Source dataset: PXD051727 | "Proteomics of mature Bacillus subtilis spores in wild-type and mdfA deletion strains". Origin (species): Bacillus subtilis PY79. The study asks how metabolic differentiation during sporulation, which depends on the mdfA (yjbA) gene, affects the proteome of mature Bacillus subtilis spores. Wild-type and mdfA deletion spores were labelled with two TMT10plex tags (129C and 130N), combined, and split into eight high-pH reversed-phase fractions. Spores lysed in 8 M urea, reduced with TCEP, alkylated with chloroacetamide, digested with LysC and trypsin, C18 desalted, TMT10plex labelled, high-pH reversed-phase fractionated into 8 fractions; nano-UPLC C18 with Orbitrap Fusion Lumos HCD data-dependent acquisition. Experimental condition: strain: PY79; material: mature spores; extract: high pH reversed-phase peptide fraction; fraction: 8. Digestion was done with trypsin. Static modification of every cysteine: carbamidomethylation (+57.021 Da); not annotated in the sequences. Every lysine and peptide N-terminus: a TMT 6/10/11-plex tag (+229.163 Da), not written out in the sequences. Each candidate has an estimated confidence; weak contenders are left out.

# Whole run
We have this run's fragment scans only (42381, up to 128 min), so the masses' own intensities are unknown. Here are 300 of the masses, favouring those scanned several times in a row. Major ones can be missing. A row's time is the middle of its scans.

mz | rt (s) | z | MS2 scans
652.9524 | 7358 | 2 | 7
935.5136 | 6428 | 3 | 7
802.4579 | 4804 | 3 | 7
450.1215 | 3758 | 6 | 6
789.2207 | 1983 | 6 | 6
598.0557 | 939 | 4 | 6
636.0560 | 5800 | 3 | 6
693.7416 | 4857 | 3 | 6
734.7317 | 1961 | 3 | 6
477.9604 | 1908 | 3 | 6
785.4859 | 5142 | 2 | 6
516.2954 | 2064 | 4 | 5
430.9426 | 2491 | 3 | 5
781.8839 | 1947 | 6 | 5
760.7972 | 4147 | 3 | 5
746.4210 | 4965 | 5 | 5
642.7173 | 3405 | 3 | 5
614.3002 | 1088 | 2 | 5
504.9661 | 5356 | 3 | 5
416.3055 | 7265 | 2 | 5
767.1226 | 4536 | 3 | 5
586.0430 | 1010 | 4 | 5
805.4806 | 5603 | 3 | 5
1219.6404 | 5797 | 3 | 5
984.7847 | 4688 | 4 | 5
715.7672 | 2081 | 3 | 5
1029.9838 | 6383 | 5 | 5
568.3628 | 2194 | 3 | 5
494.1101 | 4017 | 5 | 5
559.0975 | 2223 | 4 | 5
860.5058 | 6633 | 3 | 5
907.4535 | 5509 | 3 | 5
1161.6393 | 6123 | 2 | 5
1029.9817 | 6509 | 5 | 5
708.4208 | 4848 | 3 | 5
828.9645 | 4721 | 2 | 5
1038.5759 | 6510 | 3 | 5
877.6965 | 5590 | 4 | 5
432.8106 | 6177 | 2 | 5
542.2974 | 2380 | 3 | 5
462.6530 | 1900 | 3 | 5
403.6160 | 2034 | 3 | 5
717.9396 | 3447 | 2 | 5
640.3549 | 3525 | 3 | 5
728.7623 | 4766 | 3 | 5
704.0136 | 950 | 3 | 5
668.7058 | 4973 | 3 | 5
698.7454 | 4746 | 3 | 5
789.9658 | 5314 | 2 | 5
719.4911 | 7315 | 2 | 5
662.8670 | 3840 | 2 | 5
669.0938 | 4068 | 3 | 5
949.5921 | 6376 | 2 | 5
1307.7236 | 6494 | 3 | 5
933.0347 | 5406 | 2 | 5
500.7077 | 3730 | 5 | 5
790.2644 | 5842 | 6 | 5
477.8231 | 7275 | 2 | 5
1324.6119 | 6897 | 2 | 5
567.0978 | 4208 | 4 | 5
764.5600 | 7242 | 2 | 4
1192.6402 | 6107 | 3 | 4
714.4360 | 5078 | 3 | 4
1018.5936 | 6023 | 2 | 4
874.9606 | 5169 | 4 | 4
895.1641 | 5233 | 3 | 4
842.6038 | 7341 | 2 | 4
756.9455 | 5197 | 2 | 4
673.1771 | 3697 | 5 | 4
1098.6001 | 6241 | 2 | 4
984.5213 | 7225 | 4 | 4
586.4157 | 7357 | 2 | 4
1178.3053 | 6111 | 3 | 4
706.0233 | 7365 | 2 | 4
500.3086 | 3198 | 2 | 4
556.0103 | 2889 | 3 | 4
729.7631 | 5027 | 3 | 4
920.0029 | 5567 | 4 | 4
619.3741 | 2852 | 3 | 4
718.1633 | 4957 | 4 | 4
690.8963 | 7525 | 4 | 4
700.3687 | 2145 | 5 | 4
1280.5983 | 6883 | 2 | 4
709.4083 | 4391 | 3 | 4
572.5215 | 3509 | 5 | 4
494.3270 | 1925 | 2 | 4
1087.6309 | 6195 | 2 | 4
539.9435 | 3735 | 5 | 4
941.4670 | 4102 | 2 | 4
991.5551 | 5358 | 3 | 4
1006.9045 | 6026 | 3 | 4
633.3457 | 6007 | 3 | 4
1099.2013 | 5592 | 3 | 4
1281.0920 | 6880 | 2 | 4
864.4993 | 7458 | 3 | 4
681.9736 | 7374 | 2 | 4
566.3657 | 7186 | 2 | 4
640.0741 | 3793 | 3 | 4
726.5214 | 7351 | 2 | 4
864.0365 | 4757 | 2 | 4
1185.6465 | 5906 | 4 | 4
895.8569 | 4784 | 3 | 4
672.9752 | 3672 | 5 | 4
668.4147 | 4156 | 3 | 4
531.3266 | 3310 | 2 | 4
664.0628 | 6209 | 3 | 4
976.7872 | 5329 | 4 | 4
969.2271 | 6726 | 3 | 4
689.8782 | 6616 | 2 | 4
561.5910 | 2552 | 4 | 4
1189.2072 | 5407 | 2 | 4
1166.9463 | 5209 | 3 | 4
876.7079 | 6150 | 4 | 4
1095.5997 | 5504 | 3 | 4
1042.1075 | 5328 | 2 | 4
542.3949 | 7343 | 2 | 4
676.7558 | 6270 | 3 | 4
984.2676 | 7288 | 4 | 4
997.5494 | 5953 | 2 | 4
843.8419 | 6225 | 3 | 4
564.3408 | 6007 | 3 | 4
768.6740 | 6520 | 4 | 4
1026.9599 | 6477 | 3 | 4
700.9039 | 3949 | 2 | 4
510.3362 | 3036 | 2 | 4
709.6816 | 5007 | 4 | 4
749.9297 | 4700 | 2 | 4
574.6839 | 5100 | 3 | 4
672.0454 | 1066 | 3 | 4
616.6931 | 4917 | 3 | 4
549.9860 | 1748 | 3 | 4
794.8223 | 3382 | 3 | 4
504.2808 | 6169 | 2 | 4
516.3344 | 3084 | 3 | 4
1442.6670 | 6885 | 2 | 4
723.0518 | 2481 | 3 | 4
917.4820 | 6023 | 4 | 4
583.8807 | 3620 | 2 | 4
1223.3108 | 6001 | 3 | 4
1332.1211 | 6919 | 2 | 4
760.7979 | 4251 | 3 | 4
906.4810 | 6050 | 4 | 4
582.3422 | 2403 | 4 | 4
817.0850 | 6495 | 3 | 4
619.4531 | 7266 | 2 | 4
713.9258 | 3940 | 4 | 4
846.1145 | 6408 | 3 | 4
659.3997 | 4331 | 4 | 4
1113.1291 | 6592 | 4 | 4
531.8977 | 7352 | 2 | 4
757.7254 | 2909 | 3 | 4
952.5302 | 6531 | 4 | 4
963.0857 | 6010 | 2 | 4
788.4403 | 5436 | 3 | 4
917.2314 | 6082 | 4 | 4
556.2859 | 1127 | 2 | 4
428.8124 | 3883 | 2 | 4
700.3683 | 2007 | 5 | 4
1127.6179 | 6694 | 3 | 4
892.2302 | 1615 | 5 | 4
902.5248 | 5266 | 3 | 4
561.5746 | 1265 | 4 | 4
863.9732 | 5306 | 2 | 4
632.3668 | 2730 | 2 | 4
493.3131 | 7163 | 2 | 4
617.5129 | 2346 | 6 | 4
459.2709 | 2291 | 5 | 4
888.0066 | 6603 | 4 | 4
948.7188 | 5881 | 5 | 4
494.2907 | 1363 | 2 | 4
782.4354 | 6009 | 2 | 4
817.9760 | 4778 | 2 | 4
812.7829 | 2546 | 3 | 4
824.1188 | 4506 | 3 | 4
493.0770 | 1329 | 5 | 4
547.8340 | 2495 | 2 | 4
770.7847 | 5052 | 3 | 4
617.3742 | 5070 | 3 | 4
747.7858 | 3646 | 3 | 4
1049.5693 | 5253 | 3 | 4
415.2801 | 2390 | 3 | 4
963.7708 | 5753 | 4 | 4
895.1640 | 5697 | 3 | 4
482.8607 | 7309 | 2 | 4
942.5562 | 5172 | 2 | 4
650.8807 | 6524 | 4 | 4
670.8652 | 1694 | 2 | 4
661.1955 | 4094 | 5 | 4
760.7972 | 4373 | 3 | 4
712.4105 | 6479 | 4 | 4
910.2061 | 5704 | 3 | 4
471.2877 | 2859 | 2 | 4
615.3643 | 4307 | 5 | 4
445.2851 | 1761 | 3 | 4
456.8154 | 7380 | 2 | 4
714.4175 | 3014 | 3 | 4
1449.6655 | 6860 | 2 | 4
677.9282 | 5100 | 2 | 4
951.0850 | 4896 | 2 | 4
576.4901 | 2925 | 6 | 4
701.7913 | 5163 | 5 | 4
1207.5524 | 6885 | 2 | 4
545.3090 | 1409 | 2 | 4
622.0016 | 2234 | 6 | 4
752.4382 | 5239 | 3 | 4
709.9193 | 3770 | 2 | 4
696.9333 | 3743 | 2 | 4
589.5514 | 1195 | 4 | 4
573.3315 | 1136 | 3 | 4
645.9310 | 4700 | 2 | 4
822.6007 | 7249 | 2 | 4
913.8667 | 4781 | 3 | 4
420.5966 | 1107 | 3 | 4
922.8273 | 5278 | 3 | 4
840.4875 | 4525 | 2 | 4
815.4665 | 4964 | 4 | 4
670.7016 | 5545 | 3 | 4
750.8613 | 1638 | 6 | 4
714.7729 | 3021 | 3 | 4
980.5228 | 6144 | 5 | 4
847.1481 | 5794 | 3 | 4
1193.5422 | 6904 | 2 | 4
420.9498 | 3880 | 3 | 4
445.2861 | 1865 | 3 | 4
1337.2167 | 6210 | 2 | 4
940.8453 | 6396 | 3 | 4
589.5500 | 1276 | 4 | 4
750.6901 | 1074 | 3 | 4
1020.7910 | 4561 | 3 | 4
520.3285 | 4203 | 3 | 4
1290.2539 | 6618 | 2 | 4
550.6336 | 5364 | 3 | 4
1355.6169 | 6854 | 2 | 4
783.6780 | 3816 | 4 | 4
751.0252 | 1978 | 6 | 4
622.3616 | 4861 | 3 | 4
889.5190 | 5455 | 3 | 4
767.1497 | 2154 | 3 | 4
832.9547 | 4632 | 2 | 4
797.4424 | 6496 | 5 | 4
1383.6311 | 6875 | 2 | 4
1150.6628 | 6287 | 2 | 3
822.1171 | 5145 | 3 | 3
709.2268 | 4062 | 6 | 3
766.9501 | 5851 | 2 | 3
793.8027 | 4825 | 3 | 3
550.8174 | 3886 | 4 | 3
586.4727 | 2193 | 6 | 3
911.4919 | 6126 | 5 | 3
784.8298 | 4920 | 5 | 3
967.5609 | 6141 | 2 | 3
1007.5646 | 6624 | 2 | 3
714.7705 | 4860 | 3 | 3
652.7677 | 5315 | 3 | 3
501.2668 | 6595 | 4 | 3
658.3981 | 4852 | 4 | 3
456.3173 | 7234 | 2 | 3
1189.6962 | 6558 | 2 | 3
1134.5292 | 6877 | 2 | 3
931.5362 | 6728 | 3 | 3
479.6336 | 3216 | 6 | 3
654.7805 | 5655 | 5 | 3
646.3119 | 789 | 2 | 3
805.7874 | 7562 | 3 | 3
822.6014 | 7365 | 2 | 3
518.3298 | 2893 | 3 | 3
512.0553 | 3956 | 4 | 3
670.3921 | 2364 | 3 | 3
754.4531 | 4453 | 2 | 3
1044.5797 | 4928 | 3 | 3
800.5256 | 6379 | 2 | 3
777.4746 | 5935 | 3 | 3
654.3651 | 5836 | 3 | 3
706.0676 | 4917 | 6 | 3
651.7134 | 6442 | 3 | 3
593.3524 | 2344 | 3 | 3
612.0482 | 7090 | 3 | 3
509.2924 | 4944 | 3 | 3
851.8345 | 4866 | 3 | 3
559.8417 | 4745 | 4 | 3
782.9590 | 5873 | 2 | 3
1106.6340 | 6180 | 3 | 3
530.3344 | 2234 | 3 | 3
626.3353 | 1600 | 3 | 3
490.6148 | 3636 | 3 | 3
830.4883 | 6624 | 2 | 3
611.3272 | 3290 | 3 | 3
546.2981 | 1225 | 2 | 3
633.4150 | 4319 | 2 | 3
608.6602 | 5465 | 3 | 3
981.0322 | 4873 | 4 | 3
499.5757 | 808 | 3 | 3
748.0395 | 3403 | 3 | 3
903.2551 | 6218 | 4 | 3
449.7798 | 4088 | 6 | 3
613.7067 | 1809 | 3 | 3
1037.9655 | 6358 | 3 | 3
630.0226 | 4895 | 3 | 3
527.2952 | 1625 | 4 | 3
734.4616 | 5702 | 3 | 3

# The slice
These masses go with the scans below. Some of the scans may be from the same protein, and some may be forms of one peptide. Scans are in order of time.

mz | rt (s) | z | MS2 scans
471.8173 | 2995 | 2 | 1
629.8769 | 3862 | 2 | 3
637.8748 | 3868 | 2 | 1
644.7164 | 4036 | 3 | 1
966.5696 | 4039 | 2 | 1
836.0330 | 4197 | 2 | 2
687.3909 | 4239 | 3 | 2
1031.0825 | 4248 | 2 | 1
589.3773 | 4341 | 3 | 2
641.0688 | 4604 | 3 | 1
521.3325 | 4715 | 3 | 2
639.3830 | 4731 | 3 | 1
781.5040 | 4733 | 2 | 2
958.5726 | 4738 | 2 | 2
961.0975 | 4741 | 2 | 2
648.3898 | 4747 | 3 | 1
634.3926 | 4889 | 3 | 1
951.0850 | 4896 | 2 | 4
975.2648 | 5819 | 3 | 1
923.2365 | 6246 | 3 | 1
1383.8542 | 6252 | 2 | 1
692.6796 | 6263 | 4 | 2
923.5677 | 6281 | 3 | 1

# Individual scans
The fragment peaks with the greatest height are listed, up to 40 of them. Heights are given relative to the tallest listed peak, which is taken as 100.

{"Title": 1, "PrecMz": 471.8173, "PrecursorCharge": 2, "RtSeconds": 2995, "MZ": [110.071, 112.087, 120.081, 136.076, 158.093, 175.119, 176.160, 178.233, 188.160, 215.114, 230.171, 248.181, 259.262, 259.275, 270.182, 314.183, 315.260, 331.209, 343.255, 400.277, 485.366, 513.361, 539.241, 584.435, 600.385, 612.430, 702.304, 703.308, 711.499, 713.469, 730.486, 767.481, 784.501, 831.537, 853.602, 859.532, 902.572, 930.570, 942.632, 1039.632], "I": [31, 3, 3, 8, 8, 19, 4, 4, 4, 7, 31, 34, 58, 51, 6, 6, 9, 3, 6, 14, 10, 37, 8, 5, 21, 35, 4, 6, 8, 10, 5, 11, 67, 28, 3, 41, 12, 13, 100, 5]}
Peak assignments:
| m/z | ion |
|---|---|
| 942.632 | precursor |
| 513.361 | b3 |
| 612.430 | b4 |
| 230.171 | intact tag |
| 600.385 | y6 |
| 175.119 | y1 |
| 400.277 | b2 |
| 485.366 | a3 |
| 315.260 | a1 |
| 158.093 | y1-NH3 |
| 711.499 | b5 |
| 215.114 | y2-NH3 |
| 314.183 | y3-NH3 |
| 270.182 | internal-GIV |
| 343.255 | b1 |
| 584.435 | a4 |
| 331.209 | y3 |
| 112.087 | immonium R-NH3 |
Candidates, best first:
#1 IGIVVGR | confident, 99%
Source protein: 6,7-dimethyl-8-ribityllumazine synthase (ribH, P11998)

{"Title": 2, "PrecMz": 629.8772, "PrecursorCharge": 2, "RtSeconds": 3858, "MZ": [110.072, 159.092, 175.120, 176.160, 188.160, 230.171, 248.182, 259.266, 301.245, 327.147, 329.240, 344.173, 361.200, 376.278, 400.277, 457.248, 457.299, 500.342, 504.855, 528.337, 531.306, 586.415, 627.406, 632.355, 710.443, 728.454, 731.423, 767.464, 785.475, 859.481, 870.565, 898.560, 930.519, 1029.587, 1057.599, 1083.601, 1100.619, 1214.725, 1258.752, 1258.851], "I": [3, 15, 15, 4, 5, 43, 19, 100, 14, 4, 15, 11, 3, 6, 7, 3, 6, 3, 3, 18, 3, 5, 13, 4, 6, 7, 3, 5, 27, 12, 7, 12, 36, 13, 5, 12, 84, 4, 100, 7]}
Peak assignments:
| m/z | ion |
|---|---|
| 1258.752 | precursor |
| 230.171 | intact tag |
| 930.519 | y9 |
| 785.475 | b7 |
| 528.337 | b4 |
| 175.120 | y1 |
| 159.092 | immonium W |
| 329.240 | b1 |
| 301.245 | a1 |
| 627.406 | b5 |
| 859.481 | y8 |
| 898.560 | b8 |
| 344.173 | y2-NH3 |
| 728.454 | b6 |
| 870.565 | a8 |
| 400.277 | b2 |
| 710.443 | b6-H2O |
| 457.299 | b3 |
| 767.464 | b7-H2O |
| 632.355 | y5 |
| 500.342 | a4 |
| 531.306 | y4 |
| 731.423 | y6 |
| 361.200 | y2 |
Candidates, best first:
#1 VAGAVTGLWR | confident, 99%
Source protein: Phenylalanine--tRNA ligase beta subunit (pheT, P17922)

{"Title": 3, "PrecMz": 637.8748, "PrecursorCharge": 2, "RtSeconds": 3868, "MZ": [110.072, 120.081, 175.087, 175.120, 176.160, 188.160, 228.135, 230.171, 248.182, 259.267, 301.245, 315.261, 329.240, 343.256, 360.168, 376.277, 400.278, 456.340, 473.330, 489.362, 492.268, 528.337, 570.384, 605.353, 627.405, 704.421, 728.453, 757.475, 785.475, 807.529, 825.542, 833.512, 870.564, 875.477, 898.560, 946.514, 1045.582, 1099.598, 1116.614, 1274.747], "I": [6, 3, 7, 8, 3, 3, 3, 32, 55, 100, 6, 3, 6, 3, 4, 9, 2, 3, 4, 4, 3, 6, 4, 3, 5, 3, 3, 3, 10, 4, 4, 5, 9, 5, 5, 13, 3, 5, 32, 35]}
Compared with scan 2, the neutral mass is about 16.00 Da heavier. Shared peaks include scan 2's b1, b2, b4, b5, b6, b7, b8 and y1. Moved by the same mass: that scan's y8 to 875.477, y9 to 946.514.
Peak assignments:
| m/z | ion |
|---|---|
| 1274.747 | precursor |
| 230.171 | intact tag |
| 946.514 | y9 |
| 785.475 | b7 |
| 870.564 | a8 |
| 175.120 | y1 |
| 528.337 | b4 |
| 329.240 | b1 |
| 301.245 | a1 |
| 627.405 | b5 |
| 898.560 | b8 |
| 875.477 | y8 |
| 360.168 | y2-NH3 |
| 728.453 | b6 |
| 757.475 | a7 |
| 400.278 | b2 |
Candidates, best first:
#1 VAGAVTGLW[+15.9949]R | fairly confident, 90%
Source protein: Phenylalanine--tRNA ligase beta subunit (pheT, P17922)

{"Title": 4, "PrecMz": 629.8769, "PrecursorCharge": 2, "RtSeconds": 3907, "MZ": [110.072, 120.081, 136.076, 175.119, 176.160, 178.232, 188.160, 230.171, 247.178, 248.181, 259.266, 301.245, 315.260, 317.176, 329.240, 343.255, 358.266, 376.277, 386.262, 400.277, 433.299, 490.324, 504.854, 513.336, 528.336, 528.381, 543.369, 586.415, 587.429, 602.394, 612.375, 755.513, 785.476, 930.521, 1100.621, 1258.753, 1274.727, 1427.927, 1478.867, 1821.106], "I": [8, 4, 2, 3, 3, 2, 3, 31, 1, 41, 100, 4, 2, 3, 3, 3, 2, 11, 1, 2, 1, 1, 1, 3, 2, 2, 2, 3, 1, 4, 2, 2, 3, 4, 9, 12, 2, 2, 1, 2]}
The same precursor as scan 2. Shared peaks include that scan's b1, b2, b4, b7, y1 and y9.
Peak assignments:
| m/z | ion |
|---|---|
| 230.171 | intact tag |
| 1258.753 | precursor |
| 930.521 | y9 |
| 301.245 | a1 |
| 329.240 | b1 |
| 175.119 | y1 |
| 785.476 | b7 |
| 528.336 | b4 |
| 400.277 | b2 |
Candidates, best first:
#1 VAGAVTGLWR | fairly confident, 90%
Source protein: Phenylalanine--tRNA ligase beta subunit (pheT, P17922)

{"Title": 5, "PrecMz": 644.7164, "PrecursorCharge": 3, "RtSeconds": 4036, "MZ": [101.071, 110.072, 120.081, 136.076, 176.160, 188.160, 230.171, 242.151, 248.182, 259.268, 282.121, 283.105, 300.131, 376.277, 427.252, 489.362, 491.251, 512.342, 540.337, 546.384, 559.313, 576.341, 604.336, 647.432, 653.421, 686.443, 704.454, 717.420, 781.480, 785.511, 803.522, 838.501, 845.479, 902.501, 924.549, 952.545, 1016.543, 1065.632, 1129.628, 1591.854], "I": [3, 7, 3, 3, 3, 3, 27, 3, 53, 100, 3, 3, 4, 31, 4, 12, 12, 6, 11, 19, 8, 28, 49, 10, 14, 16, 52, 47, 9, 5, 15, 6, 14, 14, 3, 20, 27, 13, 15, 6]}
Peak assignments:
| m/z | ion |
|---|---|
| 704.454 | y5 |
| 604.336 | b3 |
| 717.420 | b4 |
| 376.277 | y1 |
| 576.341 | a3 |
| 230.171 | intact tag |
| 1016.543 | b7 |
| 952.545 | b7-CH4SO |
| 546.384 | y3 |
| 686.443 | y5-H2O |
| 1129.628 | b8 |
| 803.522 | y6 |
| 653.421 | b4-CH4SO |
| 845.479 | b5 |
| 902.501 | b6 |
| 1065.632 | b8-CH4SO |
| 491.251 | b2 |
| 489.362 | y2 |
| 540.337 | b3-CH4SO |
| 647.432 | y4 |
| 781.480 | b5-CH4SO |
| 838.501 | b6-CH4SO |
| 785.511 | y6-H2O |
| 300.131 | internal-QGN |
| 427.252 | b2-CH4SO |
| 101.071 | immonium Q |
| 242.151 | internal-IQ |
Candidates, best first:
#1 M[+15.9949]NIIQGNLVGTGLK | confident, 99%
Source protein: 6,7-dimethyl-8-ribityllumazine synthase (ribH, P11998)

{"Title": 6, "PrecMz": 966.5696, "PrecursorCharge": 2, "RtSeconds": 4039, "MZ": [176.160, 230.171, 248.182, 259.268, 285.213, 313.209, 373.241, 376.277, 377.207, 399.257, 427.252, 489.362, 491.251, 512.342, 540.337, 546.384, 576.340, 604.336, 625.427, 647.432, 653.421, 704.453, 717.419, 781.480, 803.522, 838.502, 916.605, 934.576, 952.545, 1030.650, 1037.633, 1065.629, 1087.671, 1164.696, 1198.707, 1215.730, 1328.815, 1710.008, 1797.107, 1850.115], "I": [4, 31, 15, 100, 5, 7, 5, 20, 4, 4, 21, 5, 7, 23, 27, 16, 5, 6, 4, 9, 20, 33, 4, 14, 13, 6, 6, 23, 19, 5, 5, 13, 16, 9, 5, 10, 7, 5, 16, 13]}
Same neutral mass as scan 5, at another charge and at about the same time. Recurring here: that scan's b3, b4, y1, y2, y3, y4, y5 and y6.
Peak assignments:
| m/z | ion |
|---|---|
| 704.453 | y5 |
| 230.171 | intact tag |
| 540.337 | b3-CH4SO |
| 934.576 | precursor-CH4SO++ |
| 427.252 | b2-CH4SO |
| 653.421 | b4-CH4SO |
| 376.277 | y1 |
| 952.545 | b7-CH4SO |
| 546.384 | y3 |
| 1087.671 | y9 |
| 781.480 | b5-CH4SO |
| 803.522 | y6 |
| 1065.629 | b8-CH4SO |
| 1215.730 | y10 |
| 1164.696 | b9-CH4SO |
| 647.432 | y4 |
| 1328.815 | y11 |
| 491.251 | b2 |
| 838.502 | b6-CH4SO |
| 604.336 | b3 |
| 916.605 | y7 |
| 1198.707 | y10-NH3 |
| 576.340 | a3 |
| 1030.650 | y8 |
| 489.362 | y2 |
| 717.419 | b4 |
| 377.207 | b1 |
Candidates, best first:
#1 M[+15.9949]NIIQGNLVGTGLK | confident, 99%
Source protein: 6,7-dimethyl-8-ribityllumazine synthase (ribH, P11998)

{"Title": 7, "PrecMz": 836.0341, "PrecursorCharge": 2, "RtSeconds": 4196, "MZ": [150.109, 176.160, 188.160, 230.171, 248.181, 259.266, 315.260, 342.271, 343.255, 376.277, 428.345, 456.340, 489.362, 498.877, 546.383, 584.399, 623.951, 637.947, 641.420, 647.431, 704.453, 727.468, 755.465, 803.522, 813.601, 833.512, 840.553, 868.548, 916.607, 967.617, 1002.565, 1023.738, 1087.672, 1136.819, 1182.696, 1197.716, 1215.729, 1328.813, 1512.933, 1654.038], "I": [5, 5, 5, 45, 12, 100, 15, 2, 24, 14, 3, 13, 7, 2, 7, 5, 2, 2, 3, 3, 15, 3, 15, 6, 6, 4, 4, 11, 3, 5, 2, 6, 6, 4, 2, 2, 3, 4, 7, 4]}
Compared with scan 6, the neutral mass is about 261.07 Da lighter. Recurring here: scan 6's y3, y4, y5, y6, y7, y9, y10 and y11. Moved by the same mass: scan 6's b3 to 343.255 (b1 here), b4 to 456.340 (b2 here).
Peak assignments:
| m/z | ion |
|---|---|
| 230.171 | intact tag |
| 343.255 | b1 |
| 315.260 | a1 |
| 704.453 | y5 |
| 755.465 | b5 |
| 376.277 | y1 |
| 456.340 | b2 |
| 868.548 | b6 |
| 489.362 | y2 |
| 546.383 | y3 |
| 803.522 | y6 |
| 1087.672 | y9 |
| 967.617 | b7 |
| 584.399 | b3 |
| 840.553 | a6 |
| 1328.813 | y11 |
| 647.431 | y4 |
| 727.468 | a5 |
| 916.607 | y7 |
| 641.420 | b4 |
| 1215.729 | y10 |
| 428.345 | a2 |
| 1197.716 | y10-H2O |
Candidates, best first:
#1 IIQGNLVGTGLK | confident, 99%
Source protein: 6,7-dimethyl-8-ribityllumazine synthase (ribH, P11998)

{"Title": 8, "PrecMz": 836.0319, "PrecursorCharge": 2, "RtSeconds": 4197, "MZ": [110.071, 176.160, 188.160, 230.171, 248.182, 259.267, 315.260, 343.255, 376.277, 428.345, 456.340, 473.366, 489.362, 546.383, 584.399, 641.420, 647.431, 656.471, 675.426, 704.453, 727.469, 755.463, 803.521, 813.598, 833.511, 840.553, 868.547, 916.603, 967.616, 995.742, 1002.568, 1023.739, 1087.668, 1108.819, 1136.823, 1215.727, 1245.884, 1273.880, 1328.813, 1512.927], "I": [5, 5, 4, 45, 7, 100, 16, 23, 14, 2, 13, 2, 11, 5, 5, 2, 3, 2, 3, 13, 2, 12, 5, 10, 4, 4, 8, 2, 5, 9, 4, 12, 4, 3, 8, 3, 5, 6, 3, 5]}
The same precursor as scan 7 and at about the same time. Shared peaks include scan 7's y3, y4, y5, y6, y7, y9, y10 and y11.
Peak assignments:
| m/z | ion |
|---|---|
| 230.171 | intact tag |
| 343.255 | b1 |
| 315.260 | a1 |
| 376.277 | y1 |
| 456.340 | b2 |
| 704.453 | y5 |
| 755.463 | b5 |
| 489.362 | y2 |
| 868.547 | b6 |
| 546.383 | y3 |
| 803.521 | y6 |
| 584.399 | b3 |
| 967.616 | b7 |
| 1087.668 | y9 |
| 840.553 | a6 |
| 1328.813 | y11 |
| 647.431 | y4 |
| 1215.727 | y10 |
| 641.420 | b4 |
| 727.469 | a5 |
| 428.345 | a2 |
| 916.603 | y7 |
Candidates, best first:
#1 IIQGNLVGTGLK | confident, 99%
Source protein: 6,7-dimethyl-8-ribityllumazine synthase (ribH, P11998)

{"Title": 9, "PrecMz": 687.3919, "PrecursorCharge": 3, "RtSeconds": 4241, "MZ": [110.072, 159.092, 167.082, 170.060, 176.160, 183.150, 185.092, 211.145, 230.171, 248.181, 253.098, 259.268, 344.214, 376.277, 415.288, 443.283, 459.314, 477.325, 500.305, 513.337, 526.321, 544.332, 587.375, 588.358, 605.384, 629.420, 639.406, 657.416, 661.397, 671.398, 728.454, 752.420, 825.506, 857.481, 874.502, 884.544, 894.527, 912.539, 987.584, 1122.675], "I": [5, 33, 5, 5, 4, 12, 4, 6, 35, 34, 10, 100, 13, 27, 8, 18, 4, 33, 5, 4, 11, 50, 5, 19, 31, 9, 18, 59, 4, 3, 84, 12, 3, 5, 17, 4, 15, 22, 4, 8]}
Peak assignments:
| m/z | ion |
|---|---|
| 728.454 | b5 |
| 657.416 | b4 |
| 544.332 | b3 |
| 230.171 | intact tag |
| 477.325 | y2 |
| 159.092 | immonium W |
| 605.384 | y3 |
| 376.277 | y1 |
| 912.539 | b7 |
| 588.358 | y3-NH3 |
| 443.283 | b2 |
| 639.406 | b4-H2O |
| 874.502 | y5-CH4SO |
| 894.527 | b7-H2O |
| 344.214 | b1 |
| 183.150 | internal-PL-CO |
| 752.420 | y4 |
| 526.321 | b3-H2O |
| 629.420 | a4 |
| 1122.675 | b9 |
| 415.288 | a2 |
| 211.145 | internal-PL |
| 587.375 | y3-H2O |
| 167.082 | internal-PS-H2O |
| 185.092 | internal-PS |
| 884.544 | a7 |
| 459.314 | y2-H2O |
| 987.584 | y6-CH4SO |
| 825.506 | b6 |
Candidates, best first:
#1 NVTIAPSPLWM[+15.9949]QTK | confident, 99%
Source protein: Phenylalanine--tRNA ligase beta subunit (pheT, P17922)

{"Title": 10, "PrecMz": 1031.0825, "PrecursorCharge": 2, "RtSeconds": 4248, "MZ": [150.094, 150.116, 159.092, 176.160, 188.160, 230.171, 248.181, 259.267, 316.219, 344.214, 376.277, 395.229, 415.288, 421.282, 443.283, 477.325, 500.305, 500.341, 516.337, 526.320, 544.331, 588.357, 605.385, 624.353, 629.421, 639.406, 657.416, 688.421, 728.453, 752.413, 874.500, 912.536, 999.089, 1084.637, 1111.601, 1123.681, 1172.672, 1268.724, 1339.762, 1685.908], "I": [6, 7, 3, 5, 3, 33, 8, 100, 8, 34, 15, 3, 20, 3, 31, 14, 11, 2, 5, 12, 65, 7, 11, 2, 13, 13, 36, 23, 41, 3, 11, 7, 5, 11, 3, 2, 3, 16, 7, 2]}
Peak assignments:
| m/z | ion |
|---|---|
| 544.331 | b3 |
| 728.453 | b5 |
| 657.416 | b4 |
| 344.214 | b1 |
| 230.171 | intact tag |
| 443.283 | b2 |
| 688.421 | y4-CH4SO |
| 415.288 | a2 |
| 1268.724 | y9-CH4SO |
| 376.277 | y1 |
| 477.325 | y2 |
| 639.406 | b4-H2O |
| 629.421 | a4 |
| 526.320 | b3-H2O |
| 1084.637 | y7-CH4SO |
| 605.385 | y3 |
| 874.500 | y5-CH4SO |
| 316.219 | a1 |
| 1339.762 | y10-CH4SO |
| 912.536 | b7 |
| 588.357 | y3-NH3 |
| 516.337 | a3 |
| 159.092 | immonium W |
| 395.229 | internal-PSPL |
| 752.413 | y4 |
Candidates, best first:
#1 NVTIAPSPLWM[+15.9949]QTK isolated at M+1 | confident, 98%
Source protein: Phenylalanine--tRNA ligase beta subunit (pheT, P17922)

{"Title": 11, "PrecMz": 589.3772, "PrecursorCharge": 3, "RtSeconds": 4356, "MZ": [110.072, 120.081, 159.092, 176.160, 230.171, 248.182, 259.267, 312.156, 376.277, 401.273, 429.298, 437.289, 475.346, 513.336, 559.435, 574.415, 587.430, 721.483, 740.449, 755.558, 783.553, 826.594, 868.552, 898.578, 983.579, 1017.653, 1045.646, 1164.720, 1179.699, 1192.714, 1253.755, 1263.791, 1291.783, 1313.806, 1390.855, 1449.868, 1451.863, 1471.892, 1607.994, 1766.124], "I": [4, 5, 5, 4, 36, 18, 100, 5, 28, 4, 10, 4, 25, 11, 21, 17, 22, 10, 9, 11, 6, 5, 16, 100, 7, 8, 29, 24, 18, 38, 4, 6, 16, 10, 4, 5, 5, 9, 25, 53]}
Peak assignments:
| m/z | ion |
|---|---|
| 898.578 | b4 |
| 1766.124 | precursor |
| 1192.714 | b6 |
| 230.171 | intact tag |
| 1045.646 | b5 |
| 376.277 | y1 |
| 475.346 | y2 |
| 1164.720 | a6 |
| 587.430 | b1 |
| 559.435 | a1 |
| 1179.699 | y8 |
| 574.415 | y3 |
| 868.552 | y5 |
| 1291.783 | b7 |
| 755.558 | a3 |
| 721.483 | y4 |
| 1017.653 | a5 |
| 983.579 | y6 |
| 1263.791 | a7 |
| 783.553 | b3 |
| 120.081 | immonium F |
| 312.156 | internal-PVD |
| 1390.855 | b8 |
Candidates, best first:
#1 KPVDFFVVK | confident, 99%
Source protein: Phenylalanine--tRNA ligase beta subunit (pheT, P17922)

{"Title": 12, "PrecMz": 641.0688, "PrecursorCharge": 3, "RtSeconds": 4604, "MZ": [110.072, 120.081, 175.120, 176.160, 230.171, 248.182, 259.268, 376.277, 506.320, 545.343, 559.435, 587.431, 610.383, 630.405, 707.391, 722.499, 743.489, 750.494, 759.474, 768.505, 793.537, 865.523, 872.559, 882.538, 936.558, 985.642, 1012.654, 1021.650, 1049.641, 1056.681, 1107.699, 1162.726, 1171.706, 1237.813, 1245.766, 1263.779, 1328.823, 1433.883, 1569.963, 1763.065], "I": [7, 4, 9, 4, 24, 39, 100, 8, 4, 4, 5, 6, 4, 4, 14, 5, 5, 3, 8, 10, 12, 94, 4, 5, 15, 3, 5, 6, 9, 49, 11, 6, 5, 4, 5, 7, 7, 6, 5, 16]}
Peak assignments:
| m/z | ion |
|---|---|
| 865.523 | b3 |
| 1056.681 | y10 |
| 230.171 | intact tag |
| 936.558 | b4 |
| 175.120 | y1 |
| 1049.641 | b5 |
| 759.474 | y7 |
| 1263.779 | b7 |
| 1162.726 | b6 |
| 1433.883 | b9 |
| 587.431 | b1 |
| 1021.650 | a5 |
| 1245.766 | b7-H2O |
| 722.499 | a2 |
| 1171.706 | y11 |
| 559.435 | a1 |
| 872.559 | y8 |
| 545.343 | y5 |
| 750.494 | b2 |
| 985.642 | y9 |
Candidates, best first:
#1 KYDAIITLGTVIR | confident, 99%
Source protein: 6,7-dimethyl-8-ribityllumazine synthase (ribH, P11998)

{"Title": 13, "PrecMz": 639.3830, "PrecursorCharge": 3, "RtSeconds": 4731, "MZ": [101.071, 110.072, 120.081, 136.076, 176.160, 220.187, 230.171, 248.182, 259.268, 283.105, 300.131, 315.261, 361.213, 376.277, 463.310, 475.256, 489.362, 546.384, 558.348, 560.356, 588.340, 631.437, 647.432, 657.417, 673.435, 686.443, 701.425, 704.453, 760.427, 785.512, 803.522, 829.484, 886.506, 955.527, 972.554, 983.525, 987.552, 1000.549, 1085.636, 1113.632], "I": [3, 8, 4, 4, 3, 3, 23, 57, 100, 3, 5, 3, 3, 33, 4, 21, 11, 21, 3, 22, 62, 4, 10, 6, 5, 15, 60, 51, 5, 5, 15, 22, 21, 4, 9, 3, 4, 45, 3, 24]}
Against scan 6, the neutral mass is about 16.00 Da lighter. The peaks in common include that scan's y1, y2, y3, y4, y5 and y6. Moved by the same mass: that scan's b1 to 361.213, b2 to 475.256, b3 to 588.340, b4 to 701.425.
Peak assignments:
| m/z | ion |
|---|---|
| 588.340 | b3 |
| 701.425 | b4 |
| 704.453 | y5 |
| 1000.549 | b7 |
| 376.277 | y1 |
| 1113.632 | b8 |
| 230.171 | intact tag |
| 829.484 | b5 |
| 886.506 | b6 |
| 475.256 | b2 |
| 546.384 | y3 |
| 803.522 | y6 |
| 686.443 | y5-H2O |
| 489.362 | y2 |
| 647.432 | y4 |
| 972.554 | a7 |
| 673.435 | a4 |
| 300.131 | internal-QGN |
| 785.512 | y6-H2O |
| 361.213 | b1 |
| 1085.636 | a8 |
| 101.071 | immonium Q |
| 983.525 | b7-NH3 |
Candidates, best first:
#1 MNIIQGNLVGTGLK | confident, 99%
Source protein: 6,7-dimethyl-8-ribityllumazine synthase (ribH, P11998)

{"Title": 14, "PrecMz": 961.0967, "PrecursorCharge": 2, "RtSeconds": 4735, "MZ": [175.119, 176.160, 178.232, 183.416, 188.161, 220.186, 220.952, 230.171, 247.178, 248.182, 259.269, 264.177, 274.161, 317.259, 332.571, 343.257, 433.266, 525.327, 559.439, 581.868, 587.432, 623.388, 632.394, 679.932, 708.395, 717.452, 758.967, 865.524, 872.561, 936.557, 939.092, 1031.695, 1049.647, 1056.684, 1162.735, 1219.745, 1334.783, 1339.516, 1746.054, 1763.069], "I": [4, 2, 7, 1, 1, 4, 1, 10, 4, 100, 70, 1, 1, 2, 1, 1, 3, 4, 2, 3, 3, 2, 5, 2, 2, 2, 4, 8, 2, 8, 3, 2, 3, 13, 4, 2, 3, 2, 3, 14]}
Same neutral mass as scan 12, at another charge, but 2 min later. Recurring here: that scan's b1, b3, b4, b5, b6, y1, y8 and y10.
Peak assignments:
| m/z | ion |
|---|---|
| 1056.684 | y10 |
| 230.171 | intact tag |
| 865.524 | b3 |
| 936.557 | b4 |
| 632.394 | b7++ |
| 1162.735 | b6 |
| 175.119 | y1 |
| 758.967 | b10-H2O++ |
| 1334.783 | y12 |
| 581.868 | b6++ |
| 1049.647 | b5 |
| 587.432 | b1 |
| 623.388 | b7-H2O++ |
| 717.452 | b9++ |
| 872.561 | y8 |
| 559.439 | a1 |
| 679.932 | b8-H2O++ |
Candidates, best first:
#1 KYDAIITLGTVIR | confident, 99%
Source protein: 6,7-dimethyl-8-ribityllumazine synthase (ribH, P11998)

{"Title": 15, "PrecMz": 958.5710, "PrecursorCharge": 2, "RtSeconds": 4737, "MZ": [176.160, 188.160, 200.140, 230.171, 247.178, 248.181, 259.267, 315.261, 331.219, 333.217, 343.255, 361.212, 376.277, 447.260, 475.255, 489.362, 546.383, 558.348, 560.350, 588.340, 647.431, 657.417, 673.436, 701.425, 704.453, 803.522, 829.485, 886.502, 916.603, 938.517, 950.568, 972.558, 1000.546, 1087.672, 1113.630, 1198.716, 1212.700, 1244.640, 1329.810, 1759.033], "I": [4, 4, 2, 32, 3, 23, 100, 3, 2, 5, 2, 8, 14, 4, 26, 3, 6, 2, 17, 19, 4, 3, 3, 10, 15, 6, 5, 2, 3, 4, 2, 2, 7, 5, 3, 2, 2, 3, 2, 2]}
The same neutral mass as scan 13, at another charge and at about the same time. The peaks in common include that scan's b7, b8, y1, y2, y3, y4, y5 and y6.
Peak assignments:
| m/z | ion |
|---|---|
| 230.171 | intact tag |
| 475.255 | b2 |
| 588.340 | b3 |
| 560.350 | a3 |
| 704.453 | y5 |
| 376.277 | y1 |
| 701.425 | b4 |
| 361.212 | b1 |
| 1000.546 | b7 |
| 546.383 | y3 |
| 803.522 | y6 |
| 829.485 | b5 |
| 333.217 | a1 |
| 1087.672 | y9 |
| 447.260 | a2 |
| 647.431 | y4 |
| 1113.630 | b8 |
| 489.362 | y2 |
| 916.603 | y7 |
| 972.558 | a7 |
| 1212.700 | b9 |
| 886.502 | b6 |
Candidates, best first:
#1 MNIIQGNLVGTGLK | confident, 99%
Source protein: 6,7-dimethyl-8-ribityllumazine synthase (ribH, P11998)

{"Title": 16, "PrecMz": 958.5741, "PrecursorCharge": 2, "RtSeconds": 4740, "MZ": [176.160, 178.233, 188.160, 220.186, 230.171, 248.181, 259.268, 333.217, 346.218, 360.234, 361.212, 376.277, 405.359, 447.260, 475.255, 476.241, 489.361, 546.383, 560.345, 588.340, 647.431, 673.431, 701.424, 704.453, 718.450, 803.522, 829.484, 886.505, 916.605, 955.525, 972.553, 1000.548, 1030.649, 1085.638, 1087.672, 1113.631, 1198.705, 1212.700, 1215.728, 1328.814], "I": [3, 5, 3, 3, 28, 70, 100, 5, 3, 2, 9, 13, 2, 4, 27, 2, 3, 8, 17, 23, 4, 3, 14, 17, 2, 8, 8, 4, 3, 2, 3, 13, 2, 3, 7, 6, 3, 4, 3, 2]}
Same precursor as scan 15 and at about the same time. Shared peaks include that scan's y1, y2, y3, y4, y5, y6, y7 and y9.
Peak assignments:
| m/z | ion |
|---|---|
| 230.171 | intact tag |
| 475.255 | b2 |
| 588.340 | b3 |
| 560.345 | a3 |
| 704.453 | y5 |
| 701.424 | b4 |
| 376.277 | y1 |
| 1000.548 | b7 |
| 361.212 | b1 |
| 829.484 | b5 |
| 803.522 | y6 |
| 546.383 | y3 |
| 1087.672 | y9 |
| 1113.631 | b8 |
| 333.217 | a1 |
| 447.260 | a2 |
| 647.431 | y4 |
| 1212.700 | b9 |
| 886.505 | b6 |
| 916.605 | y7 |
| 1215.728 | y10 |
| 489.361 | y2 |
| 1085.638 | a8 |
| 1198.705 | y10-NH3 |
| 673.431 | a4 |
| 972.553 | a7 |
| 1328.814 | y11 |
| 1030.649 | y8 |
Candidates, best first:
#1 MNIIQGNLVGTGLK | confident, 99%
Source protein: 6,7-dimethyl-8-ribityllumazine synthase (ribH, P11998)

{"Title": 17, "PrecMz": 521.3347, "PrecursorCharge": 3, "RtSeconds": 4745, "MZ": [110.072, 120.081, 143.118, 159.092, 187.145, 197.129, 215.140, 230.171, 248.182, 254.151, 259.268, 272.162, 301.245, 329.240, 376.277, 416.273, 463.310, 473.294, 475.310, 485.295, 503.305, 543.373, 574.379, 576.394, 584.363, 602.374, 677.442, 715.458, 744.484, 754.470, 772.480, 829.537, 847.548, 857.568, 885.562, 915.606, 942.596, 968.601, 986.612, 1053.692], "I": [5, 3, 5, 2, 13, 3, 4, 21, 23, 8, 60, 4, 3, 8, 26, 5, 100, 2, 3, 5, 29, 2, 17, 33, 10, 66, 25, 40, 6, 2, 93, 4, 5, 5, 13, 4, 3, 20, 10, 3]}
Peak assignments:
| m/z | ion |
|---|---|
| 463.310 | y2 |
| 772.480 | b6 |
| 602.374 | b4 |
| 715.458 | b5 |
| 576.394 | y3 |
| 503.305 | b3 |
| 376.277 | y1 |
| 677.442 | y4 |
| 230.171 | intact tag |
| 968.601 | b8-H2O |
| 574.379 | a4 |
| 187.145 | internal-LT-CO |
| 885.562 | b7 |
| 584.363 | b4-H2O |
| 986.612 | b8 |
| 329.240 | b1 |
| 254.151 | internal-GLT-H2O |
| 744.484 | a6 |
| 416.273 | b2 |
| 485.295 | b3-H2O |
| 857.568 | a7 |
| 847.548 | y6 |
| 829.537 | y6-H2O |
| 215.140 | internal-LT |
| 272.162 | internal-GLT |
| 301.245 | a1 |
| 475.310 | a3 |
| 197.129 | internal-LT-H2O |
| 754.470 | b6-H2O |
Candidates, best first:
#1 VSSVLGLTISK | confident, 99%
Source protein: Phenylalanine--tRNA ligase beta subunit (pheT, P17922)

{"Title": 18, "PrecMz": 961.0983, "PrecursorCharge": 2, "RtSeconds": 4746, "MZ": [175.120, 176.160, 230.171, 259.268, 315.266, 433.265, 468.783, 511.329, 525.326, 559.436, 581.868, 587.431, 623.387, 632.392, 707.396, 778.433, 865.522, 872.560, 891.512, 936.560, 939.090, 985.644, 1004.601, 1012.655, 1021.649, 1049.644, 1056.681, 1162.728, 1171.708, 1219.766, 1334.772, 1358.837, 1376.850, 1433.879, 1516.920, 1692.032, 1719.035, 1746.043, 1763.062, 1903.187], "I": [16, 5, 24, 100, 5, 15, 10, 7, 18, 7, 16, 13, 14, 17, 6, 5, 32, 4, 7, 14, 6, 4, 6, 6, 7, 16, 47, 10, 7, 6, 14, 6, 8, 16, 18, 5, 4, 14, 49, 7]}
Same neutral mass as scan 12, at another charge, but 2 min later. Shared peaks include that scan's b5, b6, b9, y1, y8, y9, y10 and y11.
Peak assignments:
| m/z | ion |
|---|---|
| 1056.681 | y10 |
| 865.522 | b3 |
| 230.171 | intact tag |
| 1516.920 | b10-H2O |
| 632.392 | b7++ |
| 1433.879 | b9 |
| 175.120 | y1 |
| 581.868 | b6++ |
| 1049.644 | b5 |
| 623.387 | b7-H2O++ |
| 1334.772 | y12 |
| 936.560 | b4 |
| 587.431 | b1 |
| 1162.728 | b6 |
| 1376.850 | b8 |
| 559.436 | a1 |
| 1171.708 | y11 |
| 1021.649 | a5 |
| 872.560 | y8 |
| 985.644 | y9 |
Candidates, best first:
#1 KYDAIITLGTVIR | confident, 99%
Source protein: 6,7-dimethyl-8-ribityllumazine synthase (ribH, P11998)

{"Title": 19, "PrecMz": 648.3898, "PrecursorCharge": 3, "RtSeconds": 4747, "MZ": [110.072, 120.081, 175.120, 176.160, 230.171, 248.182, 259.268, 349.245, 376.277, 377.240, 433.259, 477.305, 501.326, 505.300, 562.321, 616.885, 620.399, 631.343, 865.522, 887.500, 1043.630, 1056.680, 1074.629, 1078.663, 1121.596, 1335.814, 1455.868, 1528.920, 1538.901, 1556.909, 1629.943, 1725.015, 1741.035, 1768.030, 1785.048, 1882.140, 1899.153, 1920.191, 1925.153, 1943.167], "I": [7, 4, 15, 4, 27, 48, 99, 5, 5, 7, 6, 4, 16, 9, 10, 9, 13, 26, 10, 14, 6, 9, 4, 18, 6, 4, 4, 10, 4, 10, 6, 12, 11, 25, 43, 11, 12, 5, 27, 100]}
Peak assignments:
| m/z | ion |
|---|---|
| 1943.167 | precursor |
| 230.171 | intact tag |
| 175.120 | y1 |
| 887.500 | b3 |
| 1556.909 | b10 |
| 1528.920 | a10 |
| 1056.680 | y10 |
| 1455.868 | b9 |
| 1538.901 | b10-H2O |
Candidates, best first:
#1 KYDAIITLGTVIR with a sodium ion in place of a proton (+21.982 Da); the site is not settled | doubtful, 25%
#2 NINQKRDQSILR | doubtful, 5%
Different peptides fit this precursor.
Source protein: 6,7-dimethyl-8-ribityllumazine synthase (ribH, P11998), if the peptide is right

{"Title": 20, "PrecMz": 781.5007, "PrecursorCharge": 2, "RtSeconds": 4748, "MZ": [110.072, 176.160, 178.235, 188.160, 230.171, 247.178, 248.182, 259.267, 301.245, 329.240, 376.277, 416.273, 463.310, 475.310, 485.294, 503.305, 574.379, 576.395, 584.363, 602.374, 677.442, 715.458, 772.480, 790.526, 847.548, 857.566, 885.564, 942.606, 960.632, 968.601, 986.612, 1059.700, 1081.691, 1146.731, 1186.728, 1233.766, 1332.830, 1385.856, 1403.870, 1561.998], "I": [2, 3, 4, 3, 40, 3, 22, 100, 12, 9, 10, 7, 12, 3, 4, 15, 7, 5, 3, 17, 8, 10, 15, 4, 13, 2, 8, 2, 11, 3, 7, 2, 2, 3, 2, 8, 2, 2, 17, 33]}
Same neutral mass as scan 17, at another charge and at about the same time. The peaks in common include that scan's b6, b7, b8, y1, y2, y3, y4 and y6.
Peak assignments:
| m/z | ion |
|---|---|
| 230.171 | intact tag |
| 1561.998 | precursor |
| 602.374 | b4 |
| 772.480 | b6 |
| 503.305 | b3 |
| 847.548 | y6 |
| 463.310 | y2 |
| 301.245 | a1 |
| 960.632 | y7 |
| 376.277 | y1 |
| 715.458 | b5 |
| 329.240 | b1 |
| 677.442 | y4 |
| 885.564 | b7 |
| 1233.766 | y10 |
| 574.379 | a4 |
| 416.273 | b2 |
| 986.612 | b8 |
| 576.395 | y3 |
| 790.526 | y5 |
| 485.294 | b3-H2O |
| 475.310 | a3 |
| 584.363 | b4-H2O |
| 1146.731 | y9 |
| 968.601 | b8-H2O |
| 857.566 | a7 |
| 1081.691 | b9-H2O |
| 1186.728 | b10 |
| 1059.700 | y8 |
Candidates, best first:
#1 VSSVLGLTISK | confident, 99%
Source protein: Phenylalanine--tRNA ligase beta subunit (pheT, P17922)

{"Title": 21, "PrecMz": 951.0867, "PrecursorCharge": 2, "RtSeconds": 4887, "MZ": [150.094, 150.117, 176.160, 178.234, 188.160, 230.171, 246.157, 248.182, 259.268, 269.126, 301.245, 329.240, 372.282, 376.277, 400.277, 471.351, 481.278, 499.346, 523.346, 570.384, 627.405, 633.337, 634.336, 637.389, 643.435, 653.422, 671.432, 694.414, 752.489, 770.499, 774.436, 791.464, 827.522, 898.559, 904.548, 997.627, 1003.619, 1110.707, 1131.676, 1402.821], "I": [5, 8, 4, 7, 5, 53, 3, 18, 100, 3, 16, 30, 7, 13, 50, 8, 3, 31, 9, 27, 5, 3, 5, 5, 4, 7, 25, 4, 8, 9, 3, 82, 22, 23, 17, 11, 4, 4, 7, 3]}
Peak assignments:
| m/z | ion |
|---|---|
| 791.464 | y5 |
| 230.171 | intact tag |
| 400.277 | b2 |
| 499.346 | b3 |
| 329.240 | b1 |
| 570.384 | b4 |
| 671.432 | b5 |
| 898.559 | b8 |
| 827.522 | b7 |
| 904.548 | y6 |
| 301.245 | a1 |
| 376.277 | y1 |
| 997.627 | b9 |
| 770.499 | b6 |
| 523.346 | y2 |
| 471.351 | a3 |
| 752.489 | b6-H2O |
| 653.422 | b5-H2O |
| 1131.676 | y9 |
| 372.282 | a2 |
| 637.389 | y3 |
| 643.435 | a5 |
| 1110.707 | b10 |
| 1003.619 | y7 |
| 694.414 | y4 |
| 774.436 | y5-NH3 |
| 1402.821 | y12 |
| 269.126 | internal-PGN |
Candidates, best first:
#1 VAVATVGAVLPGNFK | confident, 99%
Source protein: Phenylalanine--tRNA ligase beta subunit (pheT, P17922)

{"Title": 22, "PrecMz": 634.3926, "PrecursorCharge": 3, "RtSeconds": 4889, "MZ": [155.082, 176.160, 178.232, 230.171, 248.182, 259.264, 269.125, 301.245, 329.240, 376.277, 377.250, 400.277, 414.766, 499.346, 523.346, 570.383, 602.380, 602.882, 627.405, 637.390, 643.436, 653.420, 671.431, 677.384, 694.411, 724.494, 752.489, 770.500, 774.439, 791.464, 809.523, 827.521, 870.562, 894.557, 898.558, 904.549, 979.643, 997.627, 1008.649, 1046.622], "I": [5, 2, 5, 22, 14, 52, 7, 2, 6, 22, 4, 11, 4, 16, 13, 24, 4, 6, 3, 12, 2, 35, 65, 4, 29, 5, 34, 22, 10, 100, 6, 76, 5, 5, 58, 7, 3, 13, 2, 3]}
Same neutral mass as scan 21, at another charge and at about the same time. The peaks in common include that scan's b8, b9, y1, y2, y3, y4, y5 and y6.
Peak assignments:
| m/z | ion |
|---|---|
| 791.464 | y5 |
| 827.521 | b7 |
| 671.431 | b5 |
| 898.558 | b8 |
| 653.420 | b5-H2O |
| 752.489 | b6-H2O |
| 694.411 | y4 |
| 570.383 | b4 |
| 770.500 | b6 |
| 230.171 | intact tag |
| 376.277 | y1 |
| 499.346 | b3 |
| 997.627 | b9 |
| 523.346 | y2 |
| 637.390 | y3 |
| 400.277 | b2 |
| 774.439 | y5-NH3 |
| 904.549 | y6 |
| 269.125 | internal-PGN |
| 329.240 | b1 |
| 870.562 | a8 |
| 155.082 | internal-PG |
| 677.384 | y4-NH3 |
| 643.436 | a5 |
| 301.245 | a1 |
Candidates, best first:
#1 VAVATVGAVLPGNFK | confident, 99%
Source protein: Phenylalanine--tRNA ligase beta subunit (pheT, P17922)

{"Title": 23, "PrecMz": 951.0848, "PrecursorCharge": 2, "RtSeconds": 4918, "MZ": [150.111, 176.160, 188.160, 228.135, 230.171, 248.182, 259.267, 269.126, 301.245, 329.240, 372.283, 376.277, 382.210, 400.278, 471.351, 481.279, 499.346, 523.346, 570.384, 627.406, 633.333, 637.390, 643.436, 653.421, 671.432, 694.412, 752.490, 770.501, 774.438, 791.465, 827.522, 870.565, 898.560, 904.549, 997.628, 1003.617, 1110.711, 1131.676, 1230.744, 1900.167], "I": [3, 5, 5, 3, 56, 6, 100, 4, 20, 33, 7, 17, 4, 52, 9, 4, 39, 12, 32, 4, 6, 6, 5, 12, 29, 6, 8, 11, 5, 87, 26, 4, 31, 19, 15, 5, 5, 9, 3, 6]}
Same neutral mass as scan 22, at another charge and at about the same time. The peaks in common include that scan's b8, b9, y1, y2, y3, y4, y5 and y6.
Peak assignments:
| m/z | ion |
|---|---|
| 791.465 | y5 |
| 230.171 | intact tag |
| 400.278 | b2 |
| 499.346 | b3 |
| 329.240 | b1 |
| 570.384 | b4 |
| 898.560 | b8 |
| 671.432 | b5 |
| 827.522 | b7 |
| 301.245 | a1 |
| 904.549 | y6 |
| 376.277 | y1 |
| 997.628 | b9 |
| 653.421 | b5-H2O |
| 523.346 | y2 |
| 770.501 | b6 |
| 1131.676 | y9 |
| 471.351 | a3 |
| 752.490 | b6-H2O |
| 372.283 | a2 |
| 694.412 | y4 |
| 637.390 | y3 |
| 1110.711 | b10 |
| 774.438 | y5-NH3 |
| 1003.617 | y7 |
| 643.436 | a5 |
| 269.126 | internal-PGN |
| 870.565 | a8 |
| 382.210 | internal-LPGN |
| 1230.744 | y10 |
| 228.135 | internal-VGA |
Candidates, best first:
#1 VAVATVGAVLPGNFK | confident, 99%
Source protein: Phenylalanine--tRNA ligase beta subunit (pheT, P17922)

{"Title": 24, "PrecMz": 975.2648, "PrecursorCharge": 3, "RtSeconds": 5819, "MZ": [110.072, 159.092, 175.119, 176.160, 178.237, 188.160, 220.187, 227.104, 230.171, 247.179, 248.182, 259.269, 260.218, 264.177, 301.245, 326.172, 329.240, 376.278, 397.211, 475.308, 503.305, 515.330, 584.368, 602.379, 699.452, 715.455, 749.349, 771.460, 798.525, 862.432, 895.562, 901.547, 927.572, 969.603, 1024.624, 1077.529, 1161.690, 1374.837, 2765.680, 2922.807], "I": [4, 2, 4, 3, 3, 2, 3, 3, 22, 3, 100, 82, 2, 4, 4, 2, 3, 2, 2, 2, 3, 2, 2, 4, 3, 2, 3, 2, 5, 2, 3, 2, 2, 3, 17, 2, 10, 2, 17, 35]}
Peak assignments:
| m/z | ion |
|---|---|
| 2922.807 | precursor |
| 230.171 | intact tag |
| 301.245 | a1 |
| 175.119 | y1 |
| 602.379 | b4 |
| 329.240 | b1 |
| 895.562 | y5 |
| 503.305 | b3 |
| 901.547 | b13++ |
| 715.455 | b5 |
| 475.308 | a3 |
| 1374.837 | b19++ |
| 584.368 | b4-H2O |
Candidates, best first:
#1 VSSVLGLTISKEELISIYKR isolated at M+1 | fairly confident, 90%
Source protein: Phenylalanine--tRNA ligase beta subunit (pheT, P17922)

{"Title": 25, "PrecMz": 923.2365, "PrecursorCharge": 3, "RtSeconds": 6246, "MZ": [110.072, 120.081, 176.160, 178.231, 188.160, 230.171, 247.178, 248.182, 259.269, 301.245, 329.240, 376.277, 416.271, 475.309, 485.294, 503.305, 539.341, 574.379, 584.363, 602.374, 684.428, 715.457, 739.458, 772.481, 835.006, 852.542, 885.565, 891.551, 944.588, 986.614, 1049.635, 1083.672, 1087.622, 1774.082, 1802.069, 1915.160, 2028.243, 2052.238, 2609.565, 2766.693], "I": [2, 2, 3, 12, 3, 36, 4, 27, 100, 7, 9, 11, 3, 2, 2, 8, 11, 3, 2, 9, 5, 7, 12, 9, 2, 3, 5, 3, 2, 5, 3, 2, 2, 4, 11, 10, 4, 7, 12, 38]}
Peak assignments:
| m/z | ion |
|---|---|
| 2766.693 | precursor |
| 230.171 | intact tag |
| 739.458 | y4 |
| 1802.069 | b13 |
| 539.341 | y2 |
| 376.277 | y1 |
| 1915.160 | b14 |
| 772.481 | b6 |
| 602.374 | b4 |
| 329.240 | b1 |
| 503.305 | b3 |
| 715.457 | b5 |
| 2052.238 | y14 |
| 301.245 | a1 |
| 986.614 | b8 |
| 885.565 | b7 |
| 2028.243 | b15 |
| 1774.082 | a13 |
| 852.542 | y5 |
| 574.379 | a4 |
| 1049.635 | b16-NH3++ |
| 416.271 | b2 |
| 584.363 | b4-H2O |
| 475.309 | a3 |
| 485.294 | b3-H2O |
Candidates, best first:
#1 VSSVLGLTISKEELISIYK isolated at M+1 | confident, 99%
Source protein: Phenylalanine--tRNA ligase beta subunit (pheT, P17922)

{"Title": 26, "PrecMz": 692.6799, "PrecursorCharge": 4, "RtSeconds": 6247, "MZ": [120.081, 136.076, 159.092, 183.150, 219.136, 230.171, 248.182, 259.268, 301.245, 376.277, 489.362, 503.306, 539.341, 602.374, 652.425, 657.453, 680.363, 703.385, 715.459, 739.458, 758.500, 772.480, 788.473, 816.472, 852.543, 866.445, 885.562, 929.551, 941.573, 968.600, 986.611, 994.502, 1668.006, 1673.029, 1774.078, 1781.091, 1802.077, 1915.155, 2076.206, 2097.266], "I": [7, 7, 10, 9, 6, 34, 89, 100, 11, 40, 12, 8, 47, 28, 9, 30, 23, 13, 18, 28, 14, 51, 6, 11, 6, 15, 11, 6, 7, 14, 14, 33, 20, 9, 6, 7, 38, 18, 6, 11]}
Peak assignments:
| m/z | ion |
|---|---|
| 772.480 | b6 |
| 539.341 | y2 |
| 376.277 | y1 |
| 1802.077 | b13 |
| 230.171 | intact tag |
| 739.458 | y4 |
| 602.374 | b4 |
| 1668.006 | y10 |
| 715.459 | b5 |
| 1915.155 | b14 |
| 968.600 | b8-H2O |
| 986.611 | b8 |
| 703.385 | internal-SKEE |
| 301.245 | a1 |
| 2097.266 | b16-H2O |
| 885.562 | b7 |
| 1673.029 | b12 |
| 652.425 | y3 |
| 503.306 | b3 |
| 941.573 | y12++ |
| 136.076 | immonium Y |
| 1781.091 | y11 |
| 852.543 | y5 |
| 1774.078 | a13 |
Candidates, best first:
#1 VSSVLGLTISKEELISIYK isolated at M+1 | confident, 99%
Source protein: Phenylalanine--tRNA ligase beta subunit (pheT, P17922)

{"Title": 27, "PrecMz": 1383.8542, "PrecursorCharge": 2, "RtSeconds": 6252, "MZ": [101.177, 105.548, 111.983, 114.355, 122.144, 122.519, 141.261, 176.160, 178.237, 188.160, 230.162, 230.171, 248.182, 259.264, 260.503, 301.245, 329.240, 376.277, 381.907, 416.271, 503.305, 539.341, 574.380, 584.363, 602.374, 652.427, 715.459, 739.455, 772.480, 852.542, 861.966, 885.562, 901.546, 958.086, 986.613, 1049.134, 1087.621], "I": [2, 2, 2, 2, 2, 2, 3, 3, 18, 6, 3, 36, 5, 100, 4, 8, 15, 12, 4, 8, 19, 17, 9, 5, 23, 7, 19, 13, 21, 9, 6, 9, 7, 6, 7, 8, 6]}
Relative to scan 20, the neutral mass is about 1204.71 Da heavier. Shared peaks include scan 20's b2, b3, b4, b5, b6, b7, b8 and y1.
Peak assignments:
| m/z | ion |
|---|---|
| 230.171 | intact tag |
| 602.374 | b4 |
| 772.480 | b6 |
| 715.459 | b5 |
| 503.305 | b3 |
| 539.341 | y2 |
| 329.240 | b1 |
| 739.455 | y4 |
| 376.277 | y1 |
| 885.562 | b7 |
| 574.380 | a4 |
| 852.542 | y5 |
| 301.245 | a1 |
| 1049.134 | b16-H2O++ |
| 416.271 | b2 |
| 901.546 | b13++ |
| 986.613 | b8 |
| 652.427 | y3 |
| 958.086 | b14++ |
| 584.363 | b4-H2O |
Candidates, best first:
#1 VSSVLGLTISKEELISIYK | fairly confident, 90%
Source protein: Phenylalanine--tRNA ligase beta subunit (pheT, P17922)

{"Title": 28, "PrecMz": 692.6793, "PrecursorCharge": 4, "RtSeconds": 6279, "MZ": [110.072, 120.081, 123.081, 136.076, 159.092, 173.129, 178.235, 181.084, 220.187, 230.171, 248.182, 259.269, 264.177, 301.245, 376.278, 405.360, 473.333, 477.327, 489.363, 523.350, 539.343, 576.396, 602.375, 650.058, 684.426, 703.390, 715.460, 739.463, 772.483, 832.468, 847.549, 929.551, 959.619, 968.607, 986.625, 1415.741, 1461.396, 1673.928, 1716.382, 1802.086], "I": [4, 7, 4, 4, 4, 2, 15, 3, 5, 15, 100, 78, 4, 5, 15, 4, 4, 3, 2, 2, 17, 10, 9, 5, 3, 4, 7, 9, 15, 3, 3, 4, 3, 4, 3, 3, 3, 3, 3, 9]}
Peak assignments:
| m/z | ion |
|---|---|
| 539.343 | y2 |
| 230.171 | intact tag |
| 772.483 | b6 |
| 376.278 | y1 |
| 739.463 | y4 |
| 1802.086 | b13 |
| 602.375 | b4 |
| 715.460 | b5 |
| 301.245 | a1 |
| 136.076 | immonium Y |
| 703.390 | internal-SKEE |
| 968.607 | b8-H2O |
| 986.625 | b8 |
Candidates, best first:
#1 VSSVLGLTISKEELISIYK isolated at M+1 | fairly confident, 90%
Source protein: Phenylalanine--tRNA ligase beta subunit (pheT, P17922)

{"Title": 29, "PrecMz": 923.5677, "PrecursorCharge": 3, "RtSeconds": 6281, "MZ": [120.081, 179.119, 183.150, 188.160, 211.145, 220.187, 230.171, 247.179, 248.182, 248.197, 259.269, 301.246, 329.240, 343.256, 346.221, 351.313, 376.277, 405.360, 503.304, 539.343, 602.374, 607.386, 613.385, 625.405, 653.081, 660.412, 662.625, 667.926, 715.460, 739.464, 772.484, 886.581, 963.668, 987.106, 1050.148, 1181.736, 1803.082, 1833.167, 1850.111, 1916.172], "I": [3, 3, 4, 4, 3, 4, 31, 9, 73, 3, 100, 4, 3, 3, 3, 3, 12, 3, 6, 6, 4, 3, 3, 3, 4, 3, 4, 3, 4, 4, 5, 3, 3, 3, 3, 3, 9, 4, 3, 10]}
Peak assignments:
| m/z | ion |
|---|---|
| 230.171 | intact tag |
| 376.277 | y1 |
| 503.304 | b3 |
| 539.343 | y2 |
| 772.484 | b6 |
| 602.374 | b4 |
| 715.460 | b5 |
| 739.464 | y4 |
| 301.246 | a1 |
| 329.240 | b1 |
Candidates, best first:
#1 VSSVLGLTISKEELISIYK isolated at M+2 | fairly confident, 90%
Source protein: Phenylalanine--tRNA ligase beta subunit (pheT, P17922)

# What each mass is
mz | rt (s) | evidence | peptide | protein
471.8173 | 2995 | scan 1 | IGIVVGR | ribH
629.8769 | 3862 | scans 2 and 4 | VAGAVTGLWR | pheT
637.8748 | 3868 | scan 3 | VAGAVTGLW[+15.9949]R | pheT
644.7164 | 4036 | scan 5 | M[+15.9949]NIIQGNLVGTGLK | ribH
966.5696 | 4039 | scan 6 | M[+15.9949]NIIQGNLVGTGLK | ribH
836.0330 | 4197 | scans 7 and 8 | IIQGNLVGTGLK | ribH
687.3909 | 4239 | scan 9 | NVTIAPSPLWM[+15.9949]QTK | pheT
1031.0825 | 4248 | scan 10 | NVTIAPSPLWM[+15.9949]QTK isolated at M+1 | pheT
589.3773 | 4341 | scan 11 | KPVDFFVVK | pheT
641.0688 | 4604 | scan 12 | KYDAIITLGTVIR | ribH
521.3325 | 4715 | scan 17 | VSSVLGLTISK | pheT
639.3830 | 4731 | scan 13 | MNIIQGNLVGTGLK | ribH
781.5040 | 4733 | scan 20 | VSSVLGLTISK | pheT
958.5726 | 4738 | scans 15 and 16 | MNIIQGNLVGTGLK | ribH
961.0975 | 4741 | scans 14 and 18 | KYDAIITLGTVIR | ribH
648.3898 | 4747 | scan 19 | KYDAIITLGTVIR, carrying a sodium ion in place of a proton (+21.982 Da) at an undetermined site (only a guess) | ribH, if the peptide is right
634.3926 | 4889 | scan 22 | VAVATVGAVLPGNFK | pheT
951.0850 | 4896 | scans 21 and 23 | VAVATVGAVLPGNFK | pheT
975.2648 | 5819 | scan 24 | VSSVLGLTISKEELISIYKR isolated at M+1 | pheT
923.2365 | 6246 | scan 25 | VSSVLGLTISKEELISIYK isolated at M+1 | pheT
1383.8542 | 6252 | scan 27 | VSSVLGLTISKEELISIYK | pheT
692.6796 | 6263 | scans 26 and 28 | VSSVLGLTISKEELISIYK isolated at M+1 | pheT
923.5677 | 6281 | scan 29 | VSSVLGLTISKEELISIYK isolated at M+2 | pheT

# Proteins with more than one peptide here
- Scans 1, 5, 6, 7, 8, 12, 13, 14, 15, 16 and 18: 4 peptides of 6,7-dimethyl-8-ribityllumazine synthase (ribH, P11998). These scans cover residues 1-21 and 71-83 of its 154 residues. Scan 19 may belong here too.
- Scans 2, 3, 4, 9, 10, 11, 17, 20, 21, 22, 23, 24, 25, 26, 27, 28 and 29: 7 peptides of Phenylalanine--tRNA ligase beta subunit (pheT, P17922). These scans cover residues 91-105, 232-245, 421-440, 600-609 and 618-626 of its 804 residues.